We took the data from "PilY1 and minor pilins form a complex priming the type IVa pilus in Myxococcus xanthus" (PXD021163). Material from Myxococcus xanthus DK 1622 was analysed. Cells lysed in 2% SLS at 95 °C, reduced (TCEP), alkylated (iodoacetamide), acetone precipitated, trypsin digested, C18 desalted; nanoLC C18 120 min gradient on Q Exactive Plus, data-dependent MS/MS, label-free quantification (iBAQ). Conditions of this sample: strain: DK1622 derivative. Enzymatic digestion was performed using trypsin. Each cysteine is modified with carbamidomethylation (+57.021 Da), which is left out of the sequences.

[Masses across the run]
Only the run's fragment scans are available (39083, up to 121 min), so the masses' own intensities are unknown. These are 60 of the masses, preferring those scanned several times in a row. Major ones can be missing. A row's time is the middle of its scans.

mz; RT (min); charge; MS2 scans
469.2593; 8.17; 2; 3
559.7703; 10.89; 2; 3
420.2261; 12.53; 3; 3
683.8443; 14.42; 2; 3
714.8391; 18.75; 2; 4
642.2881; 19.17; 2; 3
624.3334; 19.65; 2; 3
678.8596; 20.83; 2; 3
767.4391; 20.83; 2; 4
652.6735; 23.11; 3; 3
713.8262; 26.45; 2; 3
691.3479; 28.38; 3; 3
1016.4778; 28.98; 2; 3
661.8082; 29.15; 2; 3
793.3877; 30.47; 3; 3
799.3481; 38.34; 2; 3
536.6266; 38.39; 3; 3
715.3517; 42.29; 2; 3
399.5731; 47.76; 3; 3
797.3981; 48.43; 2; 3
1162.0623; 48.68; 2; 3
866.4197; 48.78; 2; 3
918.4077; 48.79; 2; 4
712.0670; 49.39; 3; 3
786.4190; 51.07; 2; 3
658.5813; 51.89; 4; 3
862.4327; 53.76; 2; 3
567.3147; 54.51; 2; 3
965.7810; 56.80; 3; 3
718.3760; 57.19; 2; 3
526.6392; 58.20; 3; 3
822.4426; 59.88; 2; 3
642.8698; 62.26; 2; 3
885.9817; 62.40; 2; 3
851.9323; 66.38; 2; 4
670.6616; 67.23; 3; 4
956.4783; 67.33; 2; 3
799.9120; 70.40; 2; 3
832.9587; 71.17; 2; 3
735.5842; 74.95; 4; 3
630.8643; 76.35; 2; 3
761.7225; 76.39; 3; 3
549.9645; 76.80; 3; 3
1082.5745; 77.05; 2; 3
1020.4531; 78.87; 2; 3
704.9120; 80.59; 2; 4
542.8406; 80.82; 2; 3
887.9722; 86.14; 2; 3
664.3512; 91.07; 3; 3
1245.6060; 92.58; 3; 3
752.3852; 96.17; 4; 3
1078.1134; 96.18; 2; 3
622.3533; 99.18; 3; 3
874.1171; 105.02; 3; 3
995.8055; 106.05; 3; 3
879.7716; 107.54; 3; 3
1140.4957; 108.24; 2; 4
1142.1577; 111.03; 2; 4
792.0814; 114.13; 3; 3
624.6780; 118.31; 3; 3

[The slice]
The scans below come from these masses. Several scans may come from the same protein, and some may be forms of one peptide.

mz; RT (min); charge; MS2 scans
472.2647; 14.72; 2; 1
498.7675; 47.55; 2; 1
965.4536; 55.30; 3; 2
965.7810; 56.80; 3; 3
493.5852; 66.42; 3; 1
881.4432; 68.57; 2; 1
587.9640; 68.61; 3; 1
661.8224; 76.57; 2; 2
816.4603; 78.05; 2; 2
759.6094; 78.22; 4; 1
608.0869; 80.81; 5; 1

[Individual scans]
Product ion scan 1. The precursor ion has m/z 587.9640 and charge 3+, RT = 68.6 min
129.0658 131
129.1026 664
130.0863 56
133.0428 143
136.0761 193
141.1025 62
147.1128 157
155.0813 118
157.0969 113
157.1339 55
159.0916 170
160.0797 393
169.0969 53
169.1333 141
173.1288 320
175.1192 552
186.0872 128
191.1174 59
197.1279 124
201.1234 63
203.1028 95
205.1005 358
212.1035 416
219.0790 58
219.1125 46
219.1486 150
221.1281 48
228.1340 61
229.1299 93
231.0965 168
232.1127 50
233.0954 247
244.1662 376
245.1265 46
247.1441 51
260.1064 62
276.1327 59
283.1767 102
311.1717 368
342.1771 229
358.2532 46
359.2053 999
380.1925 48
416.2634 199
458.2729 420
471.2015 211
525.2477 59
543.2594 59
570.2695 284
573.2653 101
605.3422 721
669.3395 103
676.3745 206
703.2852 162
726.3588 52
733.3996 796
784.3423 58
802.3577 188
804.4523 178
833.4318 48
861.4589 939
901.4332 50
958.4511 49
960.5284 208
Plausible peptides:
1. MTPNVCVVGAGAFVPSR, 99%
Annotated peaks:
  129.0658 int(GA)
  129.1026 int(VG-28)
  133.0428 C(cam) immonium
  157.0969 int(VG)
  169.1333 int(VP-28)
  175.1192 y1
  186.0872 int(GAG)
  191.1174 int(AF-28)
  197.1279 int(VP)
  205.1005 a2
  212.1035 int(PN)
  219.1125 int(AF)
  219.1486 int(FV-28)
  221.1281 y4-17^2
  228.1340 int(VGA)
  232.1127 int(VC-28)
  233.0954 b2
  245.1265 y2-17
  247.1441 int(FV)
  260.1064 int(VC)
  276.1327 int(GAF)
  311.1717 int(PNV)
  342.1771 y3-17
  359.2053 y3
  458.2729 y4
  471.2015 int(PNVC)
  525.2477 b5-18
  543.2594 b5
  570.2695 int(PNVCV)
  605.3422 y5
  669.3395 int(PNVCVV)
  676.3745 y6
  703.2852 b6
  733.3996 y7
  784.3423 b7-18
  802.3577 b7
  861.4589 y9
  901.4332 b8
  958.4511 b9
  960.5284 y10

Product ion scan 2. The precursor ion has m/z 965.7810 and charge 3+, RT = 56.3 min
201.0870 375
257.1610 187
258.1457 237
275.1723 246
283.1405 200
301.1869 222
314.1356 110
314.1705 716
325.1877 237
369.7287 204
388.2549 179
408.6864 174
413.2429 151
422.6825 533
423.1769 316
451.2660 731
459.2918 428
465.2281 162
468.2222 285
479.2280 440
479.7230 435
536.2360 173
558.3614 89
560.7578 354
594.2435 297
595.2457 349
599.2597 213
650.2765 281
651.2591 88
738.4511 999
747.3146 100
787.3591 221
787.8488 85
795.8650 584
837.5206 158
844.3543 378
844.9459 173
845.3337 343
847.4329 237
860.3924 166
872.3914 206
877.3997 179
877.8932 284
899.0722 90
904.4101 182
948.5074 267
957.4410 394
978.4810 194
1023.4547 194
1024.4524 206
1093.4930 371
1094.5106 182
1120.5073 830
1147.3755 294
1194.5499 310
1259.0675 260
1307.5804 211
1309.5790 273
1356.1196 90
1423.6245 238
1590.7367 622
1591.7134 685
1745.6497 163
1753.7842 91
Plausible peptides:
1. AIPPPENDGHIYPANN(deam)TDMCEVALQK, 65%
2. AIPPPEN(deam)DGHIYPANNTDMCEVALQK, 20%
3. AIPPPENDGHIYPAN(deam)NTDMCEVALQK, 5%
Annotated peaks under the best match:
  257.1610 y2-18
  258.1457 y2-17
  275.1723 y2
  283.1405 int(PAN)
  388.2549 y3
  413.2429 int(EVAL)
  459.2918 y4
  558.3614 y5
  650.2765 int(PPPEND)
  787.3591 y14-18^2
  787.8488 y14-17^2
  847.4329 y7
  877.8932 y15^2
  904.4101 y24^3
  978.4810 y8
  1093.4930 y9
  1194.5499 y10
  1259.0675 y22^2
  1307.5804 y23^2
  1309.5790 y11
  1356.1196 y24^2
  1423.6245 y12
  1591.7134 y14

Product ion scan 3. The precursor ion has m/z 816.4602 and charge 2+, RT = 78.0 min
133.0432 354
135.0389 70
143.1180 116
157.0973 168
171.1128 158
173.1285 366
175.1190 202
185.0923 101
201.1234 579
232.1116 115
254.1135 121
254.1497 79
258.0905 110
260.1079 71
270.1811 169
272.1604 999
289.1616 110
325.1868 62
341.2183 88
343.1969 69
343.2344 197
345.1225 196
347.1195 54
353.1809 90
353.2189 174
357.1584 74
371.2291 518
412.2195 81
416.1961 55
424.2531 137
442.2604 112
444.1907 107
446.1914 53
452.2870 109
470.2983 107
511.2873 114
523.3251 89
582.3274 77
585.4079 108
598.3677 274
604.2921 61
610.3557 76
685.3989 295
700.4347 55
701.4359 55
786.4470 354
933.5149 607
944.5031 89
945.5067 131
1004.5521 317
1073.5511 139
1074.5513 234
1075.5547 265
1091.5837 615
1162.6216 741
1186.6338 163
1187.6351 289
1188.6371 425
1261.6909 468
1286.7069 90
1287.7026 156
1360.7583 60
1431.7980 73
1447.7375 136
Plausible peptides:
1. TVAVVASAFTSPLVNR, 99%
Annotated peaks:
  143.1180 int(VA-28)
  171.1128 int(VA)
  173.1285 a2
  175.1190 y1
  201.1234 b2
  254.1497 b3-18
  270.1811 int(VAV)
  272.1604 b3
  289.1616 y2
  341.2183 int(AVVA)
  343.2344 a4
  353.2189 b4-18
  371.2291 b4
  424.2531 int(PLVN)
  452.2870 b5-18
  470.2983 b5
  523.3251 b6-18
  598.3677 y5
  610.3557 b7-18
  685.3989 y6
  786.4470 y7
  933.5149 y8
  1004.5521 y9
  1074.5513 y10-17
  1075.5547 y10-17+i
  1091.5837 y10
  1162.6216 y11
  1261.6909 y12
  1360.7583 y13
  1431.7980 y14
Probably mixed in: SPCVLEEDDLAILR/2 at m/z 815.41, with b2 185.0923, b3 345.1225, b4 444.1907, y5 585.4079, y6 700.4347, y8 944.5031, y9 1073.5511, y10 1186.6338

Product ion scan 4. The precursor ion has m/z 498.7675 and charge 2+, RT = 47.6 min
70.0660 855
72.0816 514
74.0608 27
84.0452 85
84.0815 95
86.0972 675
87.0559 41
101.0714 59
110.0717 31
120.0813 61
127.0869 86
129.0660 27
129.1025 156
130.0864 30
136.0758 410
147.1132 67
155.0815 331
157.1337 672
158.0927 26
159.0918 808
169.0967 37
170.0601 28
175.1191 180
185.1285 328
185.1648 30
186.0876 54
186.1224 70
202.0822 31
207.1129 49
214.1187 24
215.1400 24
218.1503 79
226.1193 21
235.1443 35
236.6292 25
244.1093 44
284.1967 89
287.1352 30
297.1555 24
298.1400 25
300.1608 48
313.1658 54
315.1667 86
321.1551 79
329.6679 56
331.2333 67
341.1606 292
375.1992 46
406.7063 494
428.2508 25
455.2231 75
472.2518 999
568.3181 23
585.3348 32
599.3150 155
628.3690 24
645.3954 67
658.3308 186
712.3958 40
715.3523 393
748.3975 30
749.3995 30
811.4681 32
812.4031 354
Plausible peptides:
1. AIPGWPAER, 99%
Annotated peaks:
  70.0660 P immonium
  84.0452 E-18 immonium
  86.0972 L/I immonium
  127.0869 int(PG-28)
  155.0815 int(PG)
  157.1337 a2
  158.0927 y1-17
  159.0918 W immonium
  169.0967 int(PA)
  175.1191 y1
  185.1285 b2
  236.6292 y4^2
  244.1093 int(GW)
  287.1352 y2-17
  298.1400 int(PAE)
  321.1551 y5-17^2
  329.6679 y5^2
  341.1606 int(PGW)
  375.1992 y3
  406.7063 y7^2
  455.2231 y4-17
  472.2518 y4
  658.3308 y5
  715.3523 y6
  812.4031 y7
Probably mixed in: GKITGQYVNSILAK/3 at m/z 497.96, with y1 147.1132, b2 186.1224, y2 218.1503, y3 331.2333, b6 585.3348, y6 645.3954, b7 748.3975

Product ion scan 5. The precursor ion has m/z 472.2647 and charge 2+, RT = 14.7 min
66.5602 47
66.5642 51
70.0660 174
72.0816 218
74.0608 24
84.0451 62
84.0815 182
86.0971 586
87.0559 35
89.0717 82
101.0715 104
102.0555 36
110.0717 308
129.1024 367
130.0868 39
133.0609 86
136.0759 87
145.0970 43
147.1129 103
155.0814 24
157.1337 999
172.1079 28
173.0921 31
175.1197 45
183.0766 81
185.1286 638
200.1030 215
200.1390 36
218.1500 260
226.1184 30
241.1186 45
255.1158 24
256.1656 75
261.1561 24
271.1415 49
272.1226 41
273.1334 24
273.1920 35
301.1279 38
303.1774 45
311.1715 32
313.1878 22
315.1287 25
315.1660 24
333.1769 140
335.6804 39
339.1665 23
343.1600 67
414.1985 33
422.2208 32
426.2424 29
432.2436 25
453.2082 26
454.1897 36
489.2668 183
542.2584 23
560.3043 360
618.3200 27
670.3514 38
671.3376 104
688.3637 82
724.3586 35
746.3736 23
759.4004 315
Plausible peptides:
1. ALAQAGVDAK, 99%
Annotated peaks:
  72.0816 V immonium
  84.0451 Q-17 immonium
  84.0815 K-17 immonium
  86.0971 L/I immonium
  101.0715 Q immonium
  129.1024 y1-18
  130.0868 y1-17
  147.1129 y1
  157.1337 a2
  172.1079 int(AQ-28)
  185.1286 b2
  200.1030 int(AQ)
  200.1390 y2-18
  218.1500 y2
  256.1656 b3
  271.1415 int(AQA)
  272.1226 int(GVD)
  313.1878 int(LAQ)
  315.1660 y3-18
  333.1769 y3
  335.6804 y7-18^2
  343.1600 int(AGVD)
  432.2436 y4
  489.2668 y5
  560.3043 y6
  670.3514 y7-18
  671.3376 y7-17
  688.3637 y7
  759.4004 y8

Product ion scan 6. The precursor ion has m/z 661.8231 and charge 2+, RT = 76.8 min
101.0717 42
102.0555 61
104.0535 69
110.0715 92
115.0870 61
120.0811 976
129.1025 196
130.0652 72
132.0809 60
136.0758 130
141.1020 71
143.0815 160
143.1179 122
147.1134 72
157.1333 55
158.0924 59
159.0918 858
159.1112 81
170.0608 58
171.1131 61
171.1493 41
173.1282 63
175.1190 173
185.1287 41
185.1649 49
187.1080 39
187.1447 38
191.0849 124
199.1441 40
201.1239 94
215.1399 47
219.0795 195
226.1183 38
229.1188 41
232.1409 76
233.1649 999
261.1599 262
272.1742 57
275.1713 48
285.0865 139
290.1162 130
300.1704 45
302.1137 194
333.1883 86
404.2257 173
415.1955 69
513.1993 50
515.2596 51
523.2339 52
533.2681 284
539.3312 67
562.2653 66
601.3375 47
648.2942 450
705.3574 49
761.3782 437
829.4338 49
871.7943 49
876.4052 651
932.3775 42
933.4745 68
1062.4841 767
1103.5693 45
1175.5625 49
Plausible peptides:
1. FLWDIDEATGR, 99%
Annotated peaks:
  102.0555 E immonium
  120.0811 F immonium
  158.0924 y1-17
  159.0918 W immonium
  175.1190 y1
  201.1239 int(DI-28)
  229.1188 int(DI)
  232.1409 y2
  233.1649 a2
  261.1599 b2
  272.1742 int(LW-28)
  300.1704 int(LW)
  302.1137 int(WD)
  333.1883 y3
  404.2257 y4
  415.1955 int(LWD)
  515.2596 y5-18
  523.2339 y9-17^2
  533.2681 y5
  562.2653 b4
  648.2942 y6
  761.3782 y7
  876.4052 y8
  1062.4841 y9
  1175.5625 y10

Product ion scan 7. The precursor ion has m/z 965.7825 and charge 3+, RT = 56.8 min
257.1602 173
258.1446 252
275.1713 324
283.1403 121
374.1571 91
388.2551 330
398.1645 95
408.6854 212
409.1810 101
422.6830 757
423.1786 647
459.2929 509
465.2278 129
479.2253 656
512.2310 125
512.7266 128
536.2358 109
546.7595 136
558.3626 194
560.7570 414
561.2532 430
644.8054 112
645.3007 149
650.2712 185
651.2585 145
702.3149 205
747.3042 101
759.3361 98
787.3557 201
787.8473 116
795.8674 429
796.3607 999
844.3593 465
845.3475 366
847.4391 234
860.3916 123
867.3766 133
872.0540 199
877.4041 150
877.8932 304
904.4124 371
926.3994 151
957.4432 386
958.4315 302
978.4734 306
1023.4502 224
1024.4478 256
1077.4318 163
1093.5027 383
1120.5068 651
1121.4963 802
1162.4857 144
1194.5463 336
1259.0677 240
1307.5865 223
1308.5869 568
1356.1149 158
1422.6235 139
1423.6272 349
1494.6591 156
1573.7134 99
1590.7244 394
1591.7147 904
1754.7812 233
Plausible peptides:
1. AIPPPENDGHIYPAN(deam)NTDMCEVALQK, 90%
2. AIPPPENDGHIYPANN(deam)TDMCEVALQK, 10%
Annotated peaks under the best match:
  257.1602 y2-18
  258.1446 y2-17
  275.1713 y2
  388.2551 y3
  459.2929 y4
  558.3626 y5
  787.3557 y14-18^2
  787.8473 y14-17^2
  796.3607 y14^2
  847.4391 y7
  872.0540 y23^3
  877.8932 y15^2
  904.4124 y24^3
  978.4734 y8
  1093.5027 y9
  1194.5463 y10
  1259.0677 y22^2
  1307.5865 y23^2
  1308.5869 y11
  1356.1149 y24^2
  1423.6272 y12
  1494.6591 y13
  1573.7134 y14-18
  1591.7147 y14
  1754.7812 y15

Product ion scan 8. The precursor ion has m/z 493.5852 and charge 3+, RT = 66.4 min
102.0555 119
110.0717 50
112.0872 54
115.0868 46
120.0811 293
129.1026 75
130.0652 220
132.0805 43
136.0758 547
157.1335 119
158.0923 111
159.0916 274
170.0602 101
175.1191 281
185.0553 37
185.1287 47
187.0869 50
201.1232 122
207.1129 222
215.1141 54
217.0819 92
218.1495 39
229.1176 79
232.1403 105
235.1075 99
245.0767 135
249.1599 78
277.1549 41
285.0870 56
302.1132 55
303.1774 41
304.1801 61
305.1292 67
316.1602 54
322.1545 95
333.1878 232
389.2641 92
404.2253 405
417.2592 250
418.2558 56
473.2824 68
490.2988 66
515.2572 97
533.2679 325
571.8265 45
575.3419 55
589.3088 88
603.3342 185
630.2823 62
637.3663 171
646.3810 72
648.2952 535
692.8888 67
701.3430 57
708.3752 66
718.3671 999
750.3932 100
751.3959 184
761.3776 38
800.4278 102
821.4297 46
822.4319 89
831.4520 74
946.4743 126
Against scan 6, this peptide measures about 156.10 Da heavier. Recurring here: scan 6's y1, y2, y3, y4, y5, y6 and y7. Shifted by that mass: scan 6's b2 to 417.2592 (b3 here), b4 to 718.3671 (b5 here).
Plausible peptides:
1. RFLWDIDEATGR, 99%
Annotated peaks:
  102.0555 E immonium
  112.0872 R-17 immonium
  120.0811 F immonium
  158.0923 y1-17
  159.0916 W immonium
  175.1191 y1
  201.1232 int(DI-28)
  215.1141 y2-17
  217.0819 int(DE-28)
  229.1176 int(DI)
  232.1403 y2
  245.0767 int(DE)
  302.1132 int(WD)
  304.1801 b2
  316.1602 y3-17
  333.1878 y3
  389.2641 a3
  404.2253 y4
  417.2592 b3
  515.2572 y5-18
  533.2679 y5
  575.3419 a4
  603.3342 b4
  630.2823 y6-18
  648.2952 y6
  701.3430 b5-17
  718.3671 b5
  761.3776 y7
  831.4520 b6
  946.4743 b7

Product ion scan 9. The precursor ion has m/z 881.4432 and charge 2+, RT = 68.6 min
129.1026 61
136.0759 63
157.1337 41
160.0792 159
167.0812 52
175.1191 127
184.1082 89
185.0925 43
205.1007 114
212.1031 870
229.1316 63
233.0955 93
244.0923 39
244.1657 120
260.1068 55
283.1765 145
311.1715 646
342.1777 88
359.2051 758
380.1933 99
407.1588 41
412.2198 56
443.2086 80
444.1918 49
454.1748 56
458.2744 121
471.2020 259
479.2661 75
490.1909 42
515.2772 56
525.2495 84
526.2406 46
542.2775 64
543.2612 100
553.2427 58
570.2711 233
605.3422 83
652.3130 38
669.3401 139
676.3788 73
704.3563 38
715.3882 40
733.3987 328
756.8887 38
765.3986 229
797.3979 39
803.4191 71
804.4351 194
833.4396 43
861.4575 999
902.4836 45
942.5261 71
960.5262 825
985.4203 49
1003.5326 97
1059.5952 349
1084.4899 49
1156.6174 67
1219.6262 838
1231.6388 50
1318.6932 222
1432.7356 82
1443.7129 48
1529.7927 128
The same neutral mass as scan 1, at another charge and at about the same time. Recurring here: scan 1's y1, y3, y4, y5, y6, y7, y9 and y10.
Plausible peptides:
1. MTPNVCVVGAGAFVPSR, 99%
Annotated peaks:
  167.0812 int(PS-18)
  175.1191 y1
  184.1082 int(PN-28)
  185.0925 int(PS)
  205.1007 a2
  212.1031 int(PN)
  233.0955 b2
  260.1068 int(VC)
  311.1715 int(PNV)
  342.1777 y3-17
  359.2051 y3
  412.2198 int(TPNV)
  444.1918 b4
  458.2744 y4
  471.2020 int(PNVC)
  525.2495 b5-18
  543.2612 b5
  570.2711 int(PNVCV)
  605.3422 y5
  669.3401 int(PNVCVV)
  676.3788 y6
  715.3882 y7-18
  733.3987 y7
  756.8887 y15-17^2
  765.3986 y15^2
  804.4351 y8
  861.4575 y9
  960.5262 y10
  1059.5952 y11
  1219.6262 y12
  1318.6932 y13
  1432.7356 y14
  1529.7927 y15
Probably mixed in: MPGHYGVDQVTTQNLTVVDVDVEK/3 at m/z 882.10, with y7 803.4191, y8 902.4836, b9 985.4203, y9 1003.5326, b10 1084.4899

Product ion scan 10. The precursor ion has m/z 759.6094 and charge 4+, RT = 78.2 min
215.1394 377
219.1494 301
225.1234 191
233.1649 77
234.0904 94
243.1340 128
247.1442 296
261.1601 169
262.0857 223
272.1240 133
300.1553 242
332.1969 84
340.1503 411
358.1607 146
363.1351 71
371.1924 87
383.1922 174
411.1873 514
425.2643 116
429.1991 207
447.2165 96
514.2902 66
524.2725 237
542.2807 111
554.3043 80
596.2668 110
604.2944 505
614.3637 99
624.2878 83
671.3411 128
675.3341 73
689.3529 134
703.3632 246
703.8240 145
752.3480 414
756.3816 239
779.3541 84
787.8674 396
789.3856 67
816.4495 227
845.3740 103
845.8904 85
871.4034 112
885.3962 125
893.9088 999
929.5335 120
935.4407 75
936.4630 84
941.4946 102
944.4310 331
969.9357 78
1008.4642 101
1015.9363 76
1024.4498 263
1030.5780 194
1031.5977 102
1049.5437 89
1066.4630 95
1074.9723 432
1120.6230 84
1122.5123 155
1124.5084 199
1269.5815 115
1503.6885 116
Plausible peptides:
1. ELDALFVVTCTPDAPHFNHDAMELHR, 99%
Annotated peaks:
  215.1394 a2
  219.1494 int(FV-28)
  225.1234 b2-18
  233.1649 int(LF-28)
  234.0904 int(TC-28)
  243.1340 b2
  247.1442 int(FV)
  261.1601 int(LF)
  262.0857 int(TC)
  300.1553 int(LDA)
  332.1969 int(ALF)
  340.1503 b3-18
  358.1607 b3
  363.1351 int(TCT)
  411.1873 b4-18
  425.2643 y3
  429.1991 b4
  514.2902 a5
  524.2725 b5-18
  542.2807 b5
  554.3043 y4
  596.2668 y15^3
  671.3411 b6-18
  689.3529 b6
  703.8240 y11^2
  752.3480 y12^2
  756.3816 y6
  779.3541 y13-17^2
  787.8674 y13^2
  845.3740 y14^2
  871.4034 y7
  885.3962 y15-17^2
  893.9088 y15^2
  944.4310 y16^2
  1008.4642 y8
  1015.9363 y17-17^2
  1024.4498 y17^2
  1066.4630 y18-17^2
  1074.9723 y18^2
  1122.5123 y9
  1124.5084 y19^2
  1269.5815 y10
  1503.6885 y12
Probably mixed in: SLSSLTLLVPSDASK/2 at m/z 759.42, with y6 604.2944, y7 703.3632, y8 816.4495, y9 929.5335, y10 1030.5780

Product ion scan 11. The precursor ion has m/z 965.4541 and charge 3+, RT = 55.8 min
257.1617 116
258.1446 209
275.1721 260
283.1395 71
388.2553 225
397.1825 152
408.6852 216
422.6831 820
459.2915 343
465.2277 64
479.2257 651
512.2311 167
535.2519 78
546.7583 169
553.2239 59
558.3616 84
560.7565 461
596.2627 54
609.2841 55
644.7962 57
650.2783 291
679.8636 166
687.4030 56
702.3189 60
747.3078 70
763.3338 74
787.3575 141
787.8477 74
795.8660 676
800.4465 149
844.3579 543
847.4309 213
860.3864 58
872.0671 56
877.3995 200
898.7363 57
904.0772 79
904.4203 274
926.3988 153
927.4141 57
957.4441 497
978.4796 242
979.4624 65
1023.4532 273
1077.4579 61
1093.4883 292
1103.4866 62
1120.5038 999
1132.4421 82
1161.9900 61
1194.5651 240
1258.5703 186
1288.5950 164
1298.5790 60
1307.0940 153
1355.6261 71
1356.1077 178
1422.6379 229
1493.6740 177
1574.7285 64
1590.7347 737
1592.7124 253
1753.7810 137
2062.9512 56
Against scan 7, this peptide measures about 0.99 Da lighter. Shared peaks include scan 7's y2, y3, y4, y5, y7, y8, y9 and y10. Shifted by that mass, divided by the ion's charge: scan 7's y12 to 1422.6379, y13 to 1493.6740, y14 to 1590.7347, y14^2 to 795.8660, y15 to 1753.7810.
Plausible peptides:
1. AIPPPENDGHIYPANNTDMCEVALQK, 99%
Annotated peaks:
  257.1617 y2-18
  258.1446 y2-17
  275.1721 y2
  283.1395 int(PAN)
  388.2553 y3
  397.1825 int(PANN)
  459.2915 y4
  535.2519 int(PPPEN)
  553.2239 int(PPEND)
  558.3616 y5
  650.2783 int(PPPEND)
  687.4030 y6
  787.3575 y14-17^2
  795.8660 y14^2
  847.4309 y7
  877.3995 y15^2
  904.0772 y24^3
  978.4796 y8
  1093.4883 y9
  1194.5651 y10
  1258.5703 y22^2
  1298.5790 y23-17^2
  1307.0940 y23^2
  1355.6261 y24^2
  1422.6379 y12
  1493.6740 y13
  1590.7347 y14
  1753.7810 y15

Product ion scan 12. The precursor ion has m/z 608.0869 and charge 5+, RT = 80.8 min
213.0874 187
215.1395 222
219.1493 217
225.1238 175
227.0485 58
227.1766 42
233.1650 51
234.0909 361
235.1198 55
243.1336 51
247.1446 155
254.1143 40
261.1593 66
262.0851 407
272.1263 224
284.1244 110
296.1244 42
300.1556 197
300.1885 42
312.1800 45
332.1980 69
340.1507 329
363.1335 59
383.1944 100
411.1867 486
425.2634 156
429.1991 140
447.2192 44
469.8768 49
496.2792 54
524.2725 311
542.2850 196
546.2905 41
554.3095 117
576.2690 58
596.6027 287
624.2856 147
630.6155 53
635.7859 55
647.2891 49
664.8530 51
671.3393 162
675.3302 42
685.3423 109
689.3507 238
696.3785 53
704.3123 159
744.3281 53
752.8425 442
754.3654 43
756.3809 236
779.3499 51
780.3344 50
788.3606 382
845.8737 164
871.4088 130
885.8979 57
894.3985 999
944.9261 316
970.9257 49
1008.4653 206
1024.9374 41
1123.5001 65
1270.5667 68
Compared with scan 10, this peptide measures about 0.99 Da heavier. Shared peaks include scan 10's b4, b5, b6, y3, y4, y6, y7 and y8. Shifted by that mass, divided by the ion's charge: that scan's y9 to 1123.5001, y10 to 1270.5667, y11^2 to 704.3123, y12^2 to 752.8425, y13^2 to 788.3606.
Plausible peptides:
1. ELDALFVVTCTPDAPHFN(deam)HDAMELHR, 99%
Annotated peaks:
  213.0874 int(PD)
  215.1395 a2
  219.1493 int(FV-28)
  225.1238 b2-18
  233.1650 int(LF-28)
  234.0909 int(TC-28)
  235.1198 int(PH)
  243.1336 b2
  247.1446 int(FV)
  261.1593 int(LF)
  262.0851 int(TC)
  284.1244 int(PDA)
  300.1556 int(LDA)
  312.1800 y2
  332.1980 int(ALF)
  340.1507 b3-18
  363.1335 int(TCT)
  411.1867 b4-18
  425.2634 y3
  429.1991 b4
  469.8768 y11^3
  524.2725 b5-18
  542.2850 b5
  554.3095 y4
  596.6027 y15^3
  635.7859 y10^2
  671.3393 b6-18
  685.3423 y5
  689.3507 b6
  704.3123 y11^2
  744.3281 y12-17^2
  752.8425 y12^2
  756.3809 y6
  779.3499 y13-18^2
  788.3606 y13^2
  845.8737 y14^2
  871.4088 y7
  885.8979 y15-17^2
  894.3985 y15^2
  944.9261 y16^2
  1008.4653 y8
  1024.9374 y17^2
  1123.5001 y9
  1270.5667 y10

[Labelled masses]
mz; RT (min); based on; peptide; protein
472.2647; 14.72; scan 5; ALAQAGVDAK; Beta-ketoacyl-acyl carrier protein synthase (Q1CVW2)
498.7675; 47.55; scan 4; AIPGWPAER; Beta-ketoacyl-acyl carrier protein synthase (Q1CVW2)
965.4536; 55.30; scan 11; AIPPPENDGHIYPANNTDMCEVALQK; Beta-ketoacyl-acyl carrier protein synthase (Q1CVW2)
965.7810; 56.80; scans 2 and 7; AIPPPENDGHIYPAN(deam)NTDMCEVALQK (site uncertain); Beta-ketoacyl-acyl carrier protein synthase (Q1CVW2)
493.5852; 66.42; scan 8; RFLWDIDEATGR; Beta-ketoacyl-acyl carrier protein synthase (Q1CVW2)
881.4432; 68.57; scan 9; MTPNVCVVGAGAFVPSR; Beta-ketoacyl-acyl carrier protein synthase (Q1CVW2)
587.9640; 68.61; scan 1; MTPNVCVVGAGAFVPSR; Beta-ketoacyl-acyl carrier protein synthase (Q1CVW2)
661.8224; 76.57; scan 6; FLWDIDEATGR; Beta-ketoacyl-acyl carrier protein synthase (Q1CVW2)
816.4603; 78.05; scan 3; TVAVVASAFTSPLVNR; Beta-ketoacyl-acyl carrier protein synthase (Q1CVW2)
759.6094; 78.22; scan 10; ELDALFVVTCTPDAPHFNHDAMELHR; Beta-ketoacyl-acyl carrier protein synthase (Q1CVW2)
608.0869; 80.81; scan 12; ELDALFVVTCTPDAPHFN(deam)HDAMELHR; Beta-ketoacyl-acyl carrier protein synthase (Q1CVW2)

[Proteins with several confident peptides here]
- Scans 1, 2, 3, 4, 5, 6, 7, 8, 9, 10, 11 and 12: 8 peptides of Beta-ketoacyl-acyl carrier protein synthase (MXAN_7353, Q1CVW2). These scans cover residues 1-17, 27-35, 46-119 and 157-172 of its 370 residues.